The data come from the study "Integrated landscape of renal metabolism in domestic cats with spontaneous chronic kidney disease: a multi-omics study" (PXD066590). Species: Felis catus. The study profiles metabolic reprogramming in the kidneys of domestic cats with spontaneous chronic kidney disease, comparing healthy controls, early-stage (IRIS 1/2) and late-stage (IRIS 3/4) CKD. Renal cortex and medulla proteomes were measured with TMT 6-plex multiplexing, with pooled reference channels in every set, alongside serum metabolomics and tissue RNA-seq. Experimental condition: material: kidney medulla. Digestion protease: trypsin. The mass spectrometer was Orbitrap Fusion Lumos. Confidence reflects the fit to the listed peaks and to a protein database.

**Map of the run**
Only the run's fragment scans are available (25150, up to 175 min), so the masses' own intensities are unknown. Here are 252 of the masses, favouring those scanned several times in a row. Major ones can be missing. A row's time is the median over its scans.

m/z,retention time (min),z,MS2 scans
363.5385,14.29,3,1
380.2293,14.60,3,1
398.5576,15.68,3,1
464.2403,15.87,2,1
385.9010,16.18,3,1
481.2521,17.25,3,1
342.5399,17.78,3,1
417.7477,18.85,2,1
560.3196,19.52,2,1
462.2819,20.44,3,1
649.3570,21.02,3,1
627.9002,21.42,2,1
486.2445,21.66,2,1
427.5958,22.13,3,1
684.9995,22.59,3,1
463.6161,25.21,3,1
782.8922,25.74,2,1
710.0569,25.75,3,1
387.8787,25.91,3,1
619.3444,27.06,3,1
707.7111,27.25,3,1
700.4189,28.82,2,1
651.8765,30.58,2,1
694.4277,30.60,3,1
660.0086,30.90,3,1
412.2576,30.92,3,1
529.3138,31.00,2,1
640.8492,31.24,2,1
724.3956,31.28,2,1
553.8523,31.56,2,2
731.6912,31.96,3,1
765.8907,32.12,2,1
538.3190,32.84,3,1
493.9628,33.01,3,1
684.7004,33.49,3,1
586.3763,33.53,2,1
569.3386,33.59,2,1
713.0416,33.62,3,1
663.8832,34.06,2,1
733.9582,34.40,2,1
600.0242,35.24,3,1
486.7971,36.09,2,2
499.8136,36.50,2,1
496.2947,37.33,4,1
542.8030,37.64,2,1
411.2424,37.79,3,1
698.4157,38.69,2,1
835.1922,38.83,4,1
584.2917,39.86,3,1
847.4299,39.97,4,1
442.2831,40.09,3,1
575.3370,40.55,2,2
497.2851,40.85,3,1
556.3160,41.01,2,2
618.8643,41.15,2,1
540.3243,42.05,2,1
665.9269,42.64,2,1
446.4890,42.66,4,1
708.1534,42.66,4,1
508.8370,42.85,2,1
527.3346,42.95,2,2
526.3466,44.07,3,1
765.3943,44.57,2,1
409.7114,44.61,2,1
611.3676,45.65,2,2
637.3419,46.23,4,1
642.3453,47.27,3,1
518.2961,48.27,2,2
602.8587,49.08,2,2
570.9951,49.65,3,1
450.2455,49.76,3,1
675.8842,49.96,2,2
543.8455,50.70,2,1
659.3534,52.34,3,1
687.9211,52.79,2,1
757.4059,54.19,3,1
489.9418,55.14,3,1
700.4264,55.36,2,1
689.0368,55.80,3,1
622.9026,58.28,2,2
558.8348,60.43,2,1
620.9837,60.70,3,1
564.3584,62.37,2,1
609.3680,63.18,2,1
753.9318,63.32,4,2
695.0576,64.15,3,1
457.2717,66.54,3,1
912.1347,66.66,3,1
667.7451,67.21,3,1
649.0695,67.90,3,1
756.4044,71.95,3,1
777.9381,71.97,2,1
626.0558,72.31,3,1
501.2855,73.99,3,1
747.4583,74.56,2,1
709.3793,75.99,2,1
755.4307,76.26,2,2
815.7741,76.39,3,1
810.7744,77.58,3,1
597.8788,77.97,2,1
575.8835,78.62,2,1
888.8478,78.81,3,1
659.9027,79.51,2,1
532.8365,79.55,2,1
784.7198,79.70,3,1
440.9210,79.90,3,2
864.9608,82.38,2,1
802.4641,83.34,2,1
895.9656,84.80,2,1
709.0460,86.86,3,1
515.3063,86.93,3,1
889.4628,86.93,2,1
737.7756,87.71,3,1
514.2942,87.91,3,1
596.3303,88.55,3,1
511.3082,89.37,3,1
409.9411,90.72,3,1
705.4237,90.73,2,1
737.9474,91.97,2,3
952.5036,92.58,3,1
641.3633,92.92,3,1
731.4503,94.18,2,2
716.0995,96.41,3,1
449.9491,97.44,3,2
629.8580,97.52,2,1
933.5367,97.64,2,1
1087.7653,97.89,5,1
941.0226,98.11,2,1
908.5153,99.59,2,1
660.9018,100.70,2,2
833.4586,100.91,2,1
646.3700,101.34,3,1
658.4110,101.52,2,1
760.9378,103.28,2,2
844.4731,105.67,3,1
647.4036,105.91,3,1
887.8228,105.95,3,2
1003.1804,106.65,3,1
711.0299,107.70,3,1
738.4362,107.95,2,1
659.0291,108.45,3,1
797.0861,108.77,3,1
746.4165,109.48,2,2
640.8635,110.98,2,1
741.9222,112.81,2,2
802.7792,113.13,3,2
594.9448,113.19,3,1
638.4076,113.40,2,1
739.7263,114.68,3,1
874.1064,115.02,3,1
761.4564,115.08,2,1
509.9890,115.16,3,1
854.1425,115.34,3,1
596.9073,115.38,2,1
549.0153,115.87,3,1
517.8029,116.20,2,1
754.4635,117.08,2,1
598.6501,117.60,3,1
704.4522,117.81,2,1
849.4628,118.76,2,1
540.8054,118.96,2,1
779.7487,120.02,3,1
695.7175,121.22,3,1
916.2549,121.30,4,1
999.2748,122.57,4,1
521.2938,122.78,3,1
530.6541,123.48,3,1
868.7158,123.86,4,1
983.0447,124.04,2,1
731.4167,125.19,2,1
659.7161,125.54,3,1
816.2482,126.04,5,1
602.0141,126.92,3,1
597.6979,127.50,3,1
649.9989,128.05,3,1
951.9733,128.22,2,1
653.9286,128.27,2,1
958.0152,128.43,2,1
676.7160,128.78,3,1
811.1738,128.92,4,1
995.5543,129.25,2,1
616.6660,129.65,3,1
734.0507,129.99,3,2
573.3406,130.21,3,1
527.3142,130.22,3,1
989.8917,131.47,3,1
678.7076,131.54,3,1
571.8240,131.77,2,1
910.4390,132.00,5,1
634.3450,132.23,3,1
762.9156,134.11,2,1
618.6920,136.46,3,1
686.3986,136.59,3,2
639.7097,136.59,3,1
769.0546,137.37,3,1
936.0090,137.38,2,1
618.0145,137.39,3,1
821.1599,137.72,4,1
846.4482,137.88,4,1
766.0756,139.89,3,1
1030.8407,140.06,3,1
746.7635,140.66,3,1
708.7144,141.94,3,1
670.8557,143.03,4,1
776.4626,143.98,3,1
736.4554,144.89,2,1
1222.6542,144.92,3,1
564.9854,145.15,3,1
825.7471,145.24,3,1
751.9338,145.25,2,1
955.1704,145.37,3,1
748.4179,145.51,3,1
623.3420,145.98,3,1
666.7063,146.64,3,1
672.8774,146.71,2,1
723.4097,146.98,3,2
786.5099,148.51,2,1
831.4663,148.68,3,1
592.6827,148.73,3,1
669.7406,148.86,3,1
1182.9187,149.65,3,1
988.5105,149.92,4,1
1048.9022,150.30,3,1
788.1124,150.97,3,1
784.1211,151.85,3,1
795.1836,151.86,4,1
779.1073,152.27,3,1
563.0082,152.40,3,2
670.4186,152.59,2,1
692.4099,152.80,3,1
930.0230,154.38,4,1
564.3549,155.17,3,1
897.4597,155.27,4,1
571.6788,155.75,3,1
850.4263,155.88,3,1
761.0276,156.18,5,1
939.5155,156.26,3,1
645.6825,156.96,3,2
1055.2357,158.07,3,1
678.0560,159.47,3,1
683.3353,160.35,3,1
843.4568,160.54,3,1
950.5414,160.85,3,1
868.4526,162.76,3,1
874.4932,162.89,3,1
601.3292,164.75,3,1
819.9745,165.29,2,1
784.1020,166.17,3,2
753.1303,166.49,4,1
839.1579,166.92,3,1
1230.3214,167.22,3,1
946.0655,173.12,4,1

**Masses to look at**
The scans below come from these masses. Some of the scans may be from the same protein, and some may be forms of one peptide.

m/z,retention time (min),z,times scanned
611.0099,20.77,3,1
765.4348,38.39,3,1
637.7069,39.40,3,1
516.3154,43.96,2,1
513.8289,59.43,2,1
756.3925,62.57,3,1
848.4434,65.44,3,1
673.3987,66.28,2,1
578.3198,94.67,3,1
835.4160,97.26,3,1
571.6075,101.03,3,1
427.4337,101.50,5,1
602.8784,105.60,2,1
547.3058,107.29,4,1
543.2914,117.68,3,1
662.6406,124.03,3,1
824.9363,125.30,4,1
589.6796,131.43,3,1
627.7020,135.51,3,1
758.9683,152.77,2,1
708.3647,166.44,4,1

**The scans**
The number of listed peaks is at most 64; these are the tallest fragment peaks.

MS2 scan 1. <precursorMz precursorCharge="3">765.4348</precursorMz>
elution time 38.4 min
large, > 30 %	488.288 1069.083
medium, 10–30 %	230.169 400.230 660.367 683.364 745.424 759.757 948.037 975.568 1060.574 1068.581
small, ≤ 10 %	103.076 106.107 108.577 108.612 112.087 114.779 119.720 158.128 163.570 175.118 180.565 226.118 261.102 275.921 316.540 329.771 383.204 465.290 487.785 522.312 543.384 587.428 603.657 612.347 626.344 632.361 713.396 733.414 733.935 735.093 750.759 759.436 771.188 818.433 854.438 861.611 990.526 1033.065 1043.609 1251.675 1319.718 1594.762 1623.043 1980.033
Annotation:
ion	m/z
imm(R-17)	112.087
y1	175.118
internal-PQ	226.118
intact tag	230.169
y3-17	383.204
y3	400.230
y6^2	465.290
b4^2	488.288
y7^2	522.312
b1	587.428
b6^2	626.344
y9^2	660.367
b7^2	683.364
p-18^3	759.436
p-17^3	759.757
y12^2	854.438
b10^2	948.037
b4	975.568
y7	1043.609
b6	1251.675
y9	1319.718
y11	1594.762
Leading candidate: [+229.1629]-K[+229.1629]IC[+57.0215]DFENATK[+229.1629]PQR
Chance of being right: 0.99

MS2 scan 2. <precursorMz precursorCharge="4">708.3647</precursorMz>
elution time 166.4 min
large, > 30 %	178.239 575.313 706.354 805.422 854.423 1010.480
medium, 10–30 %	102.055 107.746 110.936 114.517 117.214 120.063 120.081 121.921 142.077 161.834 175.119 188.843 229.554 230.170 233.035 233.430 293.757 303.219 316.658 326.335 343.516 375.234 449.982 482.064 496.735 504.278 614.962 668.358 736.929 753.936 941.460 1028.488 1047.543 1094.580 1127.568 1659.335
Annotation:
ion	m/z
imm(E)	102.055
imm(F)	120.081
y1	175.119
intact tag	230.170
y3	375.234
y4	504.278
y5	575.313
b4	668.358
y6	706.354
y7	805.422
b6	854.423
b7	941.460
b8-18	1010.480
b8	1028.488
y9	1047.543
Leading candidate: [+229.1629]-FFSGADSSVLELTEAELVMAETVR
Chance of being right: 0.99

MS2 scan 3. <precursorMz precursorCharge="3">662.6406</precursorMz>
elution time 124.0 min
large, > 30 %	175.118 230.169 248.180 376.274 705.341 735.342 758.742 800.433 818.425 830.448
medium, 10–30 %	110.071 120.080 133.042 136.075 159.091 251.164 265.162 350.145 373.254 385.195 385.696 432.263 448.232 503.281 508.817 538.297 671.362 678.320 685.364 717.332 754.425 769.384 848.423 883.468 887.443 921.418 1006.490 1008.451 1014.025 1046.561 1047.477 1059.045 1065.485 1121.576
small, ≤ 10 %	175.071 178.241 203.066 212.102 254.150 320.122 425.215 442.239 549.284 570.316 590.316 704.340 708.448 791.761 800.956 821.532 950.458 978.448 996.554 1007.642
Annotation:
ion	m/z
imm(C(cam))	133.042
imm(W)	159.091
y1	175.118
intact tag	230.169
y3	448.232
b3	503.281
b4	590.316
y5	678.320
b5	705.341
y6-18	717.332
y6	735.342
b6	818.425
y7	921.418
a7	950.458
b7	978.448
y8	1008.451
b8-18	1047.477
b8	1065.485
Leading candidate: [+229.1629]-AMASDLC[+57.0215]SWGTELC[+57.0215]R
Chance of being right: 0.99

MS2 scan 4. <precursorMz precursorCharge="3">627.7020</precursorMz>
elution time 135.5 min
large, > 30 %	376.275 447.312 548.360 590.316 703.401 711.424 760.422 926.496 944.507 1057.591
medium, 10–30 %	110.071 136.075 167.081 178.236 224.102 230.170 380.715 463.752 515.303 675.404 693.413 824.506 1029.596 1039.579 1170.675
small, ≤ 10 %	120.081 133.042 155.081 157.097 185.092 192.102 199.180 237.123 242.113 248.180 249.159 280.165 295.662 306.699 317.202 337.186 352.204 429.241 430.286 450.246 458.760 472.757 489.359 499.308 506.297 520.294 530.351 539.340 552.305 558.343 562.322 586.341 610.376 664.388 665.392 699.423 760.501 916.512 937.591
Annotation:
ion	m/z
imm(C(cam))	133.042
imm(Y)	136.075
internal-GP	155.081
internal-PS-28	157.097
internal-PS-18	167.081
internal-PS	185.092
internal-GPS-18	224.102
intact tag	230.170
internal-GPS	242.113
b1	317.202
y1	376.275
b2	430.286
y2	447.312
y3-18	530.351
y3	548.360
a3	562.322
b3	590.316
a4	675.404
y4-18	693.413
b4	703.401
y4	711.424
b5	760.422
y5	824.506
a7	916.512
b7-18	926.496
y6	937.591
b7	944.507
a8	1029.596
b8-18	1039.579
b8	1057.591
b9	1170.675
Leading candidate: [+229.1629]-SLC[+57.0215]LGPSLIYTAK[+229.1629]
Chance of being right: 0.99

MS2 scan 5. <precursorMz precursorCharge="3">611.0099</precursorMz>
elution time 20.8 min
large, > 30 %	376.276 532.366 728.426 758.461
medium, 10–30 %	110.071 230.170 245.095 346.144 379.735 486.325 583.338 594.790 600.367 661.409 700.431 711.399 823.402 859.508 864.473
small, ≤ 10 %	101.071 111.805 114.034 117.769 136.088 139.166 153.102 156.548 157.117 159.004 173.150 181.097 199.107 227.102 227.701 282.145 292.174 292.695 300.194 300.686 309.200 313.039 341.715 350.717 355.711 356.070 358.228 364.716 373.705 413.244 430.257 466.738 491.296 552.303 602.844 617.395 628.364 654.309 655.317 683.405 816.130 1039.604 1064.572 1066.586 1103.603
Annotation:
ion	m/z
a1	101.071
internal-TP-18	181.097
internal-TP	199.107
internal-PE	227.102
intact tag	230.170
internal-PM[+15.9949]	245.095
b3-17^2	292.174
b3^2	300.686
internal-PM[+15.9949]T	346.144
b4-18^2	355.711
b4^2	364.716
y1	376.276
y5^2	379.735
b5^2	413.244
y6^2	430.257
b2	486.325
y3	532.366
y8^2	552.303
b3-17	583.338
b3	600.367
y4	661.409
a4	700.431
b4-17	711.399
b4	728.426
y5	758.461
y6	859.508
y8-64	1039.604
y8	1103.603
Leading candidate: QK[+229.1629]NQPM[+15.9949]TPEGVK[+229.1629]
Chance of being right: 0.98

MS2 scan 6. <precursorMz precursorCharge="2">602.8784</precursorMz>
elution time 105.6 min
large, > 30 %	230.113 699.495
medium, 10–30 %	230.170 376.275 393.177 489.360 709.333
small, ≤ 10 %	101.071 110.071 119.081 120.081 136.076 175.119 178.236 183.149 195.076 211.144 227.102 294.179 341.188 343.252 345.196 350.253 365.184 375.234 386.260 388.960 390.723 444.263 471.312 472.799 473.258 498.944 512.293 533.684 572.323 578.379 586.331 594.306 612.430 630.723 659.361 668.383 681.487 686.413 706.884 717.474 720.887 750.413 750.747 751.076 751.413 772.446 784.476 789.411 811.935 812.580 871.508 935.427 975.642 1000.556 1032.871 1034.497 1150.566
Annotation: nothing assigned
Leading candidate: none found

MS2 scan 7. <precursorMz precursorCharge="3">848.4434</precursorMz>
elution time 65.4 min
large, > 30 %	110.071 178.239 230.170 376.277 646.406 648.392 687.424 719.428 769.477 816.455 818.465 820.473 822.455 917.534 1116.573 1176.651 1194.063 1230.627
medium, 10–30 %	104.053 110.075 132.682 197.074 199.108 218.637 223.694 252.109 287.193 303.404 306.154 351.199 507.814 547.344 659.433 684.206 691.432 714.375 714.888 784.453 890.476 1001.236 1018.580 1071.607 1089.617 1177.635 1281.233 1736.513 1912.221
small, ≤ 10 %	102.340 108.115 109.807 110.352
Annotation:
ion	m/z
imm(M)	104.053
imm(H)	110.071
intact tag	230.170
internal-HN	252.109
y1	376.277
y4	646.406
a5	659.433
b5	687.424
b12^2	714.375
b6	818.465
y6	890.476
b7	917.534
b8	1018.580
b9-18	1071.607
b9	1089.617
y8	1116.573
b10	1176.651
y9	1230.627
Leading candidate: [+229.1629]-STIGVMVTASHNPEEDNGVK[+229.1629]
Chance of being right: 0.99

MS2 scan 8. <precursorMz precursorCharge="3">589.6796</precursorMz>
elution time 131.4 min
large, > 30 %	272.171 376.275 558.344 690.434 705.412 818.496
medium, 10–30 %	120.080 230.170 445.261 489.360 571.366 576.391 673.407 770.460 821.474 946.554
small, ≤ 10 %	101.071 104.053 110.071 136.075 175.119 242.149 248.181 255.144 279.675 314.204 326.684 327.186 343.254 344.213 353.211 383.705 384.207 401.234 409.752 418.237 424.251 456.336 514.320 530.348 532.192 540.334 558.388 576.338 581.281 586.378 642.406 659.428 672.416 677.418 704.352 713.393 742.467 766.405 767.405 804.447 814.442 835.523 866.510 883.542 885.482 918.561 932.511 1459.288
Annotation:
ion	m/z
imm(Q)	101.071
imm(M)	104.053
imm(F)	120.080
intact tag	230.170
internal-LQ	242.149
b1	344.213
y1	376.275
b2	445.261
y2	489.360
a3	530.348
b3-18	540.334
b3	558.344
y3	576.391
y4-17	673.407
a4	677.418
y4	690.434
b4	705.412
y5-17	804.447
b5	818.496
y5	821.474
a6	918.561
y6-17	932.511
b6	946.554
Leading candidate: [+229.1629]-NTLFLQMNSLK[+229.1629]
Chance of being right: 0.75

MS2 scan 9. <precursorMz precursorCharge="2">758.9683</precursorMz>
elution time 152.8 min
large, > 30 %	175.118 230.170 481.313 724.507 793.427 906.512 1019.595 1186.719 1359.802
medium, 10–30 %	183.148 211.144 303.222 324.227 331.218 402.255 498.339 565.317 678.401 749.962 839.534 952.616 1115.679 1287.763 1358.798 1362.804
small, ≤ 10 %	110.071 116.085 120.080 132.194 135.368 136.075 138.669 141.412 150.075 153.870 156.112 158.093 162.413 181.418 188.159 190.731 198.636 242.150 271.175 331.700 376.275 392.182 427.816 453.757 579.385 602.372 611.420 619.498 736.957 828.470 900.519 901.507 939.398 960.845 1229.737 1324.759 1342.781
Annotation:
ion	m/z
imm(Y)	136.075
y1-17	158.093
y1	175.118
internal-LP-28	183.148
internal-LP	211.144
intact tag	230.170
y2-17	271.175
a1	303.222
internal-LLP	324.227
b1	331.218
internal-YLD	392.182
b2	402.255
y4-17	481.313
y4	498.339
b3	565.317
y5	611.420
b4	678.401
y6	724.507
p-18^2	749.962
b5	793.427
y7	839.534
b6	906.512
y8	952.616
b7	1019.595
y9	1115.679
y10	1186.719
b9	1229.737
Leading candidate: [+229.1629]-TAYLDLLPLIR
Chance of being right: 0.99

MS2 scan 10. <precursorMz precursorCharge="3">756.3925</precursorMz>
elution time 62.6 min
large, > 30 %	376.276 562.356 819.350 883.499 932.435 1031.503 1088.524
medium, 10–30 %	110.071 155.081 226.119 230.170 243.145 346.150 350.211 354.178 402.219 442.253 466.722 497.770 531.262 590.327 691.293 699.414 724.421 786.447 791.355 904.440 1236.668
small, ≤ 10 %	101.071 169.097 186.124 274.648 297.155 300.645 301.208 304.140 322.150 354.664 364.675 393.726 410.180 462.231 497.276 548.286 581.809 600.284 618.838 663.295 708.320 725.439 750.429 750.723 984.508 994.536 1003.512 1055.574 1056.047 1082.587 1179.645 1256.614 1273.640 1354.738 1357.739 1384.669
Annotation:
ion	m/z
imm(Q)	101.071
imm(H)	110.071
internal-GP	155.081
internal-PA	169.097
internal-QP	226.119
intact tag	230.170
internal-PAQ	297.155
internal-PSH-18	304.140
internal-PSH	322.150
y3^2	350.211
internal-GPAQ	354.178
y1	376.276
y4^2	393.726
b2	402.219
y5^2	442.253
y6-18^2	497.276
y6-17^2	497.770
b3	531.262
y2	562.356
y8-17^2	581.809
y8^2	590.327
y9^2	618.838
a4	663.295
b4	691.293
y3	699.414
p-17^3	750.723
y4	786.447
a5	791.355
b5	819.350
y5	883.499
a6	904.440
b6	932.435
y6-17	994.536
a7	1003.512
b7	1031.503
y7	1082.587
b8	1088.524
y8	1179.645
y9	1236.668
b10	1256.614
b11	1384.669
Leading candidate: [+229.1629]-GDEC[+57.0215]QLVGPAQPSHWK[+229.1629]
Chance of being right: 0.99

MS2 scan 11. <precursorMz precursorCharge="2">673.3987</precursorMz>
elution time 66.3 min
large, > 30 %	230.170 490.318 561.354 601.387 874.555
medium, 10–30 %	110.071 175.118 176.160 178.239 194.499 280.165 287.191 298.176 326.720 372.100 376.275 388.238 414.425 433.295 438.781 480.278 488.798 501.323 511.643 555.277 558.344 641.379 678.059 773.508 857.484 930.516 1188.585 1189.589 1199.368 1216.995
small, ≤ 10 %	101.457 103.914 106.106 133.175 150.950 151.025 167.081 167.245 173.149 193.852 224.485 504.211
Annotation: nothing assigned
Leading candidate: unidentified

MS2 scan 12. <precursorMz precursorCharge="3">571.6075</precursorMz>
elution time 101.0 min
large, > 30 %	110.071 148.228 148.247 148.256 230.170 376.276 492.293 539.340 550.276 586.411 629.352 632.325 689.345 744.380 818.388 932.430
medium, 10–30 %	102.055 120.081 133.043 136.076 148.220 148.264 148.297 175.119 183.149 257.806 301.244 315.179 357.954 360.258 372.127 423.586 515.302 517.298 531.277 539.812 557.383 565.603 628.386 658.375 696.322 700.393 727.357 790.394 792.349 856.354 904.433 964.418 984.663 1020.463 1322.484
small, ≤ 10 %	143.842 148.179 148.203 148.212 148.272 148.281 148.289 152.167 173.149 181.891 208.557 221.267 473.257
Annotation:
ion	m/z
imm(H)	110.071
imm(F)	120.081
imm(C(cam))	133.043
y1	175.119
intact tag	230.170
y5^2	315.179
y4	492.293
b3-64	517.298
p-64^3	550.276
p-18^3	565.603
y5	629.352
b4-64	632.325
b4	696.322
y6-17	727.357
y6	744.380
b5	856.354
b7-64	1020.463
Leading candidate: [+229.1629]-M[+15.9949]GFDC[+57.0215]IDHGFLR
Chance of being right: 0.99

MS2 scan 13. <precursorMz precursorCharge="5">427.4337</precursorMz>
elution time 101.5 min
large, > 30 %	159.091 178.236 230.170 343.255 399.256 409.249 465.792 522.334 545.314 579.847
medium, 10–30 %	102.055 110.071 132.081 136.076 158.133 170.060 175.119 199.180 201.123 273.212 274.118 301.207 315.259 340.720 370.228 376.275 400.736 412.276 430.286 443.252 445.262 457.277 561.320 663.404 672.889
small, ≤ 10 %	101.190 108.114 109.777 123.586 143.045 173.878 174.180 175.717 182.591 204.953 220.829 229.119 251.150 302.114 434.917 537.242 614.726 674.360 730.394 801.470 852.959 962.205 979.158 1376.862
Annotation:
ion	m/z
imm(E)	102.055
imm(H)	110.071
imm(W)	159.091
y1	175.119
internal-DI-28	201.123
internal-DI	229.119
intact tag	230.170
internal-IH	251.150
internal-DW-28	274.118
internal-DW	302.114
a1	315.259
y5^2	340.720
b1	343.255
y6-17^2	400.736
y6^2	409.249
b2-18	412.276
b2	430.286
y7-17^2	457.277
y7^2	465.792
y8^2	522.334
b3	545.314
y9^2	579.847
y5-17	663.404
y10^2	672.889
b4	674.360
y11^2	730.394
Leading candidate: [+229.1629]-ISDEDWDIIHRVHLR
Chance of being right: 0.99

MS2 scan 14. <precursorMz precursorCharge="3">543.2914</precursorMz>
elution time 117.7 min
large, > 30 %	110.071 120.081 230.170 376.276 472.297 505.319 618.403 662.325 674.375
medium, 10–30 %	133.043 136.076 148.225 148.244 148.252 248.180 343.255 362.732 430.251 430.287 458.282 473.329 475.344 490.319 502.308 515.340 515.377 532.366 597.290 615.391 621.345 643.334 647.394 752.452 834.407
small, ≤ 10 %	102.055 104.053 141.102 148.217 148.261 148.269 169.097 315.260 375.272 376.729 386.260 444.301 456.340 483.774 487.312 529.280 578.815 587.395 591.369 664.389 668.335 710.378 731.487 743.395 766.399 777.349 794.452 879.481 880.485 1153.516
Annotation:
ion	m/z
imm(E)	102.055
imm(M)	104.053
imm(F)	120.081
imm(C(cam))	133.043
intact tag	230.170
a1	315.260
b1	343.255
y1	376.276
a2	444.301
b2	472.297
y2	475.344
a3	515.340
y3	532.366
y4	647.394
b4	674.375
b5	834.407
b8	1153.516
Leading candidate: [+229.1629]-LEAMC[+57.0215]FDGVK[+229.1629]
Chance of being right: 0.99

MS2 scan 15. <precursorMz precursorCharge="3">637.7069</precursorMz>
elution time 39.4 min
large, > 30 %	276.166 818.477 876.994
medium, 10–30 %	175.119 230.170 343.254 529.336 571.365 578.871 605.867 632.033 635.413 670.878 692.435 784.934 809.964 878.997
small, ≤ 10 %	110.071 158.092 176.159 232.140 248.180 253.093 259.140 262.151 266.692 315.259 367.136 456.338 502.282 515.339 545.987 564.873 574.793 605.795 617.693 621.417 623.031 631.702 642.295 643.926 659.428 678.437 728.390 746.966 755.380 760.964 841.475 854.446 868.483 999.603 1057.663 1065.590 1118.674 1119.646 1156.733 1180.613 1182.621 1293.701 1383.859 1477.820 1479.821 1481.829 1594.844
Annotation:
ion	m/z
imm(H)	110.071
y1-17	158.092
y1	175.119
intact tag	230.170
internal-HD	253.093
y2-17	259.140
y2	276.166
a1	315.259
b1	343.254
internal-NHD	367.136
b2	456.338
b5^2	529.336
b3	571.365
b6^2	578.871
p-18^3	631.702
p-17^3	632.033
b7^2	635.413
y5	642.295
y9^2	670.878
b8^2	692.435
y10^2	728.390
y6	755.380
b9^2	760.964
y11^2	784.934
b10-17^2	809.964
b10^2	818.477
y7	854.446
b5	1057.663
b6	1156.733
b8	1383.859
Leading candidate: [+229.1629]-LIDK[+229.1629]EVINHDTR
Chance of being right: 0.99

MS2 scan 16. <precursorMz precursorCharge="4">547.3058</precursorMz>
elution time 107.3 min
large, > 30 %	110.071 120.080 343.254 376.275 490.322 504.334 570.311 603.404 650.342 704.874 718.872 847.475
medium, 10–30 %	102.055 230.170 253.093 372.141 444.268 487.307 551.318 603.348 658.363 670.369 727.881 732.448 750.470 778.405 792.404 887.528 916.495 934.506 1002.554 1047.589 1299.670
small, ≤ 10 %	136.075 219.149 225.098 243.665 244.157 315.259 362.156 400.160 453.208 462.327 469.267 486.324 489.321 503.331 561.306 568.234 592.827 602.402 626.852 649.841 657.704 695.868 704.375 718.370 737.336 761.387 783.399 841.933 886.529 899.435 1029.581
Annotation:
ion	m/z
imm(E)	102.055
imm(H)	110.071
imm(F)	120.080
internal-HD-28	225.098
intact tag	230.170
y2-17^2	244.157
internal-HD	253.093
a1	315.259
b1	343.254
y1	376.275
internal-DHF	400.160
y5^2	444.268
internal-DSIH	453.208
a2	462.327
y2-18	486.324
y2-17	487.307
b2	490.322
y2	504.334
y7-18^2	561.306
y7^2	570.311
b8^2	592.827
b3	603.404
y8^2	626.852
b9^2	650.342
y9^2	670.369
b10^2	718.872
y10^2	727.881
b4	732.448
y4	750.470
b11-18^2	783.399
b11^2	792.404
b12^2	841.933
b5	847.475
y5	887.528
b6-18	916.495
b6	934.506
y6	1002.554
b7-18	1029.581
b7	1047.589
b9	1299.670
Leading candidate: [+229.1629]-LFIEDSIHDHFVQK[+229.1629]
Chance of being right: 0.99

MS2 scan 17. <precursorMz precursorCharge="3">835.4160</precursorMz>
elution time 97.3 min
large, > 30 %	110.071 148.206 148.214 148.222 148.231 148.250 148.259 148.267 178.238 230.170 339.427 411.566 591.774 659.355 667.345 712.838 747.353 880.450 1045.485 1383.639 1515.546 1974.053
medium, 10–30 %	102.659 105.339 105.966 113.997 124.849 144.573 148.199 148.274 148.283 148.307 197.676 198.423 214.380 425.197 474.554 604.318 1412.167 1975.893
Annotation:
ion	m/z
imm(H)	110.071
intact tag	230.170
b8^2	591.774
b4	659.355
y3	667.345
b10^2	712.838
b11-18^2	747.353
y5	880.450
b7	1045.485
Leading candidate: [+229.1629]-ISNDC[+57.0215]PEHLESINVMC[+57.0215]K[+229.1629]
Chance of being right: 0.90

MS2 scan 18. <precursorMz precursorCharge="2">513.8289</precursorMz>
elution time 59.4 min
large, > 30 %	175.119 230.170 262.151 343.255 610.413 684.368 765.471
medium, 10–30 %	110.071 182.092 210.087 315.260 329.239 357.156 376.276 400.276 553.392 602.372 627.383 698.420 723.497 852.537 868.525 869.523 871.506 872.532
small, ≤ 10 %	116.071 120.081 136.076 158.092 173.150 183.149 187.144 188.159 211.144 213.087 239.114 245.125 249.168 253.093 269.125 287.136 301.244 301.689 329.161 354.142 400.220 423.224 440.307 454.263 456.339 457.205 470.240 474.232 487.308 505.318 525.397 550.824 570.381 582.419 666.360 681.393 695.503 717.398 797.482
Annotation:
ion	m/z
y1-17	158.092
y1	175.119
intact tag	230.170
y2-17	287.136
a1	301.244
b1	329.239
y3-17	400.220
b2	400.276
p-17^2	505.318
a4	582.419
b4	610.413
y5	627.383
y6-17	681.393
a5	695.503
y6	698.420
b5	723.497
b6	852.537
Leading candidate: [+229.1629]-VAPLLER
Chance of being right: 0.95

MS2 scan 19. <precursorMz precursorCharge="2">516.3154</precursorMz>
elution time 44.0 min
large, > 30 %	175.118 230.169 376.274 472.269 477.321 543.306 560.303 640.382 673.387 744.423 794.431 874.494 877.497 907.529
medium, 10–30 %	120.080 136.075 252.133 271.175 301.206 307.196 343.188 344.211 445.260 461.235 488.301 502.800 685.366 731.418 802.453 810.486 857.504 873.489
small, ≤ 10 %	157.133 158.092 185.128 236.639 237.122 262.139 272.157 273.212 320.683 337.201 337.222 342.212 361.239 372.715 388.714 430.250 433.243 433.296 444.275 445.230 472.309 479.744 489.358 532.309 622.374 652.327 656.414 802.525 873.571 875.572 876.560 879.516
Annotation:
ion	m/z
y1-17	158.092
y1	175.118
intact tag	230.169
y2-17	271.175
a1	273.212
b1	301.206
y3-17	342.212
a2	433.243
b2	461.235
a3	532.309
b3	560.303
b4	673.387
y6	731.418
b5	744.423
b6	857.504
Leading candidate: [+229.1629]-AC[+57.0215]VIAIR
Chance of being right: 0.99
Likely interfering peptide: [+229.1629]-NQAPPGLYTK[+229.1629], charge 3, m/z 516.30; its peaks: y1 376.274, b2 472.269, y2 477.321, b3 543.306, y3 640.382, b6 794.431, y5 810.486

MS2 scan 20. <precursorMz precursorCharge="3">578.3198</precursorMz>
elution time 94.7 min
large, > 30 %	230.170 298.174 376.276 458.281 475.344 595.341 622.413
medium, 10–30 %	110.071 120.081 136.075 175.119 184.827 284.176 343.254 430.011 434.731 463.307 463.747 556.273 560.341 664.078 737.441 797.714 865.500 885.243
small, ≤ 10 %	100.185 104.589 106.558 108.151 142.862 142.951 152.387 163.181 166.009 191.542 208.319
Annotation:
ion	m/z
imm(H)	110.071
imm(F)	120.081
intact tag	230.170
b3^2	298.174
b1	343.254
y1	376.276
b5^2	434.731
b2	458.281
y2	475.344
b8^2	556.273
b3	595.341
y3	622.413
y4	737.441
y6	865.500
Leading candidate: [+229.1629]-LN[+0.9840]HLC[+57.0215]GADFVK[+229.1629]
Chance of being right: 0.99

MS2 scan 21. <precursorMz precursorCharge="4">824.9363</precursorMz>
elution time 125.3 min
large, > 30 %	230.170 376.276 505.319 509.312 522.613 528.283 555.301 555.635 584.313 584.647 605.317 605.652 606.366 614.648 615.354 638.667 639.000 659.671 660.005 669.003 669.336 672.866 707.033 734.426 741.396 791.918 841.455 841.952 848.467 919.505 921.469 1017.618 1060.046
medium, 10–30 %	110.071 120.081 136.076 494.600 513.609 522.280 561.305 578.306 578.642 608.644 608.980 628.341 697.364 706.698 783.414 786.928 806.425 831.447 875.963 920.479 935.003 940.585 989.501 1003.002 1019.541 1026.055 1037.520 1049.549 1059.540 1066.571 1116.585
Annotation:
ion	m/z
imm(H)	110.071
imm(F)	120.081
imm(Y)	136.076
intact tag	230.170
y1	376.276
b9^3	494.600
y2	505.319
b5^2	509.312
b10^3	528.283
b11^3	561.305
y3	606.366
b12^3	614.648
b7^2	615.354
b13^3	669.003
b13^3 M+1	669.336
b8^2	672.866
b14^3	706.698
y4	734.426
b9^2	741.396
b10-17^2	783.414
b10^2	791.918
y5-17	831.447
b11^2	841.455
b11^2 M+1	841.952
y5	848.467
y6	919.505
b12^2	921.469
b13^2	1003.002
b5	1017.618
y7-17	1049.549
b14^2	1059.540
b14^2 M+1	1060.046
y7	1066.571
Leading candidate: [+229.1629]-AIMK[+229.1629]DPDDHTVC[+57.0215]YLLFANQTEK[+229.1629]
Chance of being right: 0.99

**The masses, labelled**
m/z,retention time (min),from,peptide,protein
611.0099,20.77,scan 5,QK[+229.1629]NQPM[+15.9949]TPEGVK[+229.1629],HSD17B4
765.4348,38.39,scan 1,[+229.1629]-K[+229.1629]IC[+57.0215]DFENATK[+229.1629]PQR,HSD17B4
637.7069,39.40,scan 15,[+229.1629]-LIDK[+229.1629]EVINHDTR,CYB5R3
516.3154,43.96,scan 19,[+229.1629]-AC[+57.0215]VIAIR,ACOX2
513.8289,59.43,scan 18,[+229.1629]-VAPLLER,PYGM
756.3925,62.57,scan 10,[+229.1629]-GDEC[+57.0215]QLVGPAQPSHWK[+229.1629],PYGM
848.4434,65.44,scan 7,[+229.1629]-STIGVMVTASHNPEEDNGVK[+229.1629],PGM3
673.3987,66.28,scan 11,unknown,-
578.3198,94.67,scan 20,[+229.1629]-LN[+0.9840]HLC[+57.0215]GADFVK[+229.1629],PGM3
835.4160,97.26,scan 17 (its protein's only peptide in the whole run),[+229.1629]-ISNDC[+57.0215]PEHLESINVMC[+57.0215]K[+229.1629],LYPLAL1 (rests on one peptide)
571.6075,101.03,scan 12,[+229.1629]-M[+15.9949]GFDC[+57.0215]IDHGFLR,ACOX2
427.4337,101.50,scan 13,[+229.1629]-ISDEDWDIIHRVHLR,HSD17B4
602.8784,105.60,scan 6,unknown,-
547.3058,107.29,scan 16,[+229.1629]-LFIEDSIHDHFVQK[+229.1629],ALDH1L1
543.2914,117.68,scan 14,[+229.1629]-LEAMC[+57.0215]FDGVK[+229.1629],EIF1AY
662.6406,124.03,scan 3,[+229.1629]-AMASDLC[+57.0215]SWGTELC[+57.0215]R,ACOX2
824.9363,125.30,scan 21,[+229.1629]-AIMK[+229.1629]DPDDHTVC[+57.0215]YLLFANQTEK[+229.1629],CYB5R3
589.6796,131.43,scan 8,[+229.1629]-NTLFLQMNSLK[+229.1629] (uncertain),-
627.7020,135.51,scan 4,[+229.1629]-SLC[+57.0215]LGPSLIYTAK[+229.1629],SDHC
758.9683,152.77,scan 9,[+229.1629]-TAYLDLLPLIR,ACOX2
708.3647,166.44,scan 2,[+229.1629]-FFSGADSSVLELTEAELVMAETVR,ALDH1L1

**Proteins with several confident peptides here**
- Scans 1, 5 and 13: 3 peptides of Ketoreductase domain-containing protein (HSD17B4, A0ABI7YJ45). These scans cover residues 111-125, 259-270 and 275-287 of its 712 residues.
- Scans 2 and 16: 2 peptides of 10-formyltetrahydrofolate dehydrogenase (ALDH1L1, A0ABI7XFW3). These scans cover residues 305-328 and 713-726 of its 902 residues.
- Scans 3, 9, 12 and 19: 4 peptides of Acyl-coenzyme A oxidase (ACOX2, A0ABI7YSE2). These scans cover residues 245-256, 312-318, 395-409 and 607-617 of its 681 residues.
- Scans 7 and 20: 2 peptides of Phosphoacetylglucosamine mutase (PGM3, A0ABI7XB34). These scans cover residues 55-74 and 245-255 of its 542 residues.
- Scans 10 and 18: 2 peptides of Plectin (PYGM, A0ABI7VTX6). These scans cover residues 1211-1226 and 1567-1573 of its 4933 residues.
- Scans 15 and 21: 2 peptides of NADH-cytochrome b5 reductase (CYB5R3, A0A1W7GKK0). These scans cover residues 24-35 and 170-191 of its 278 residues.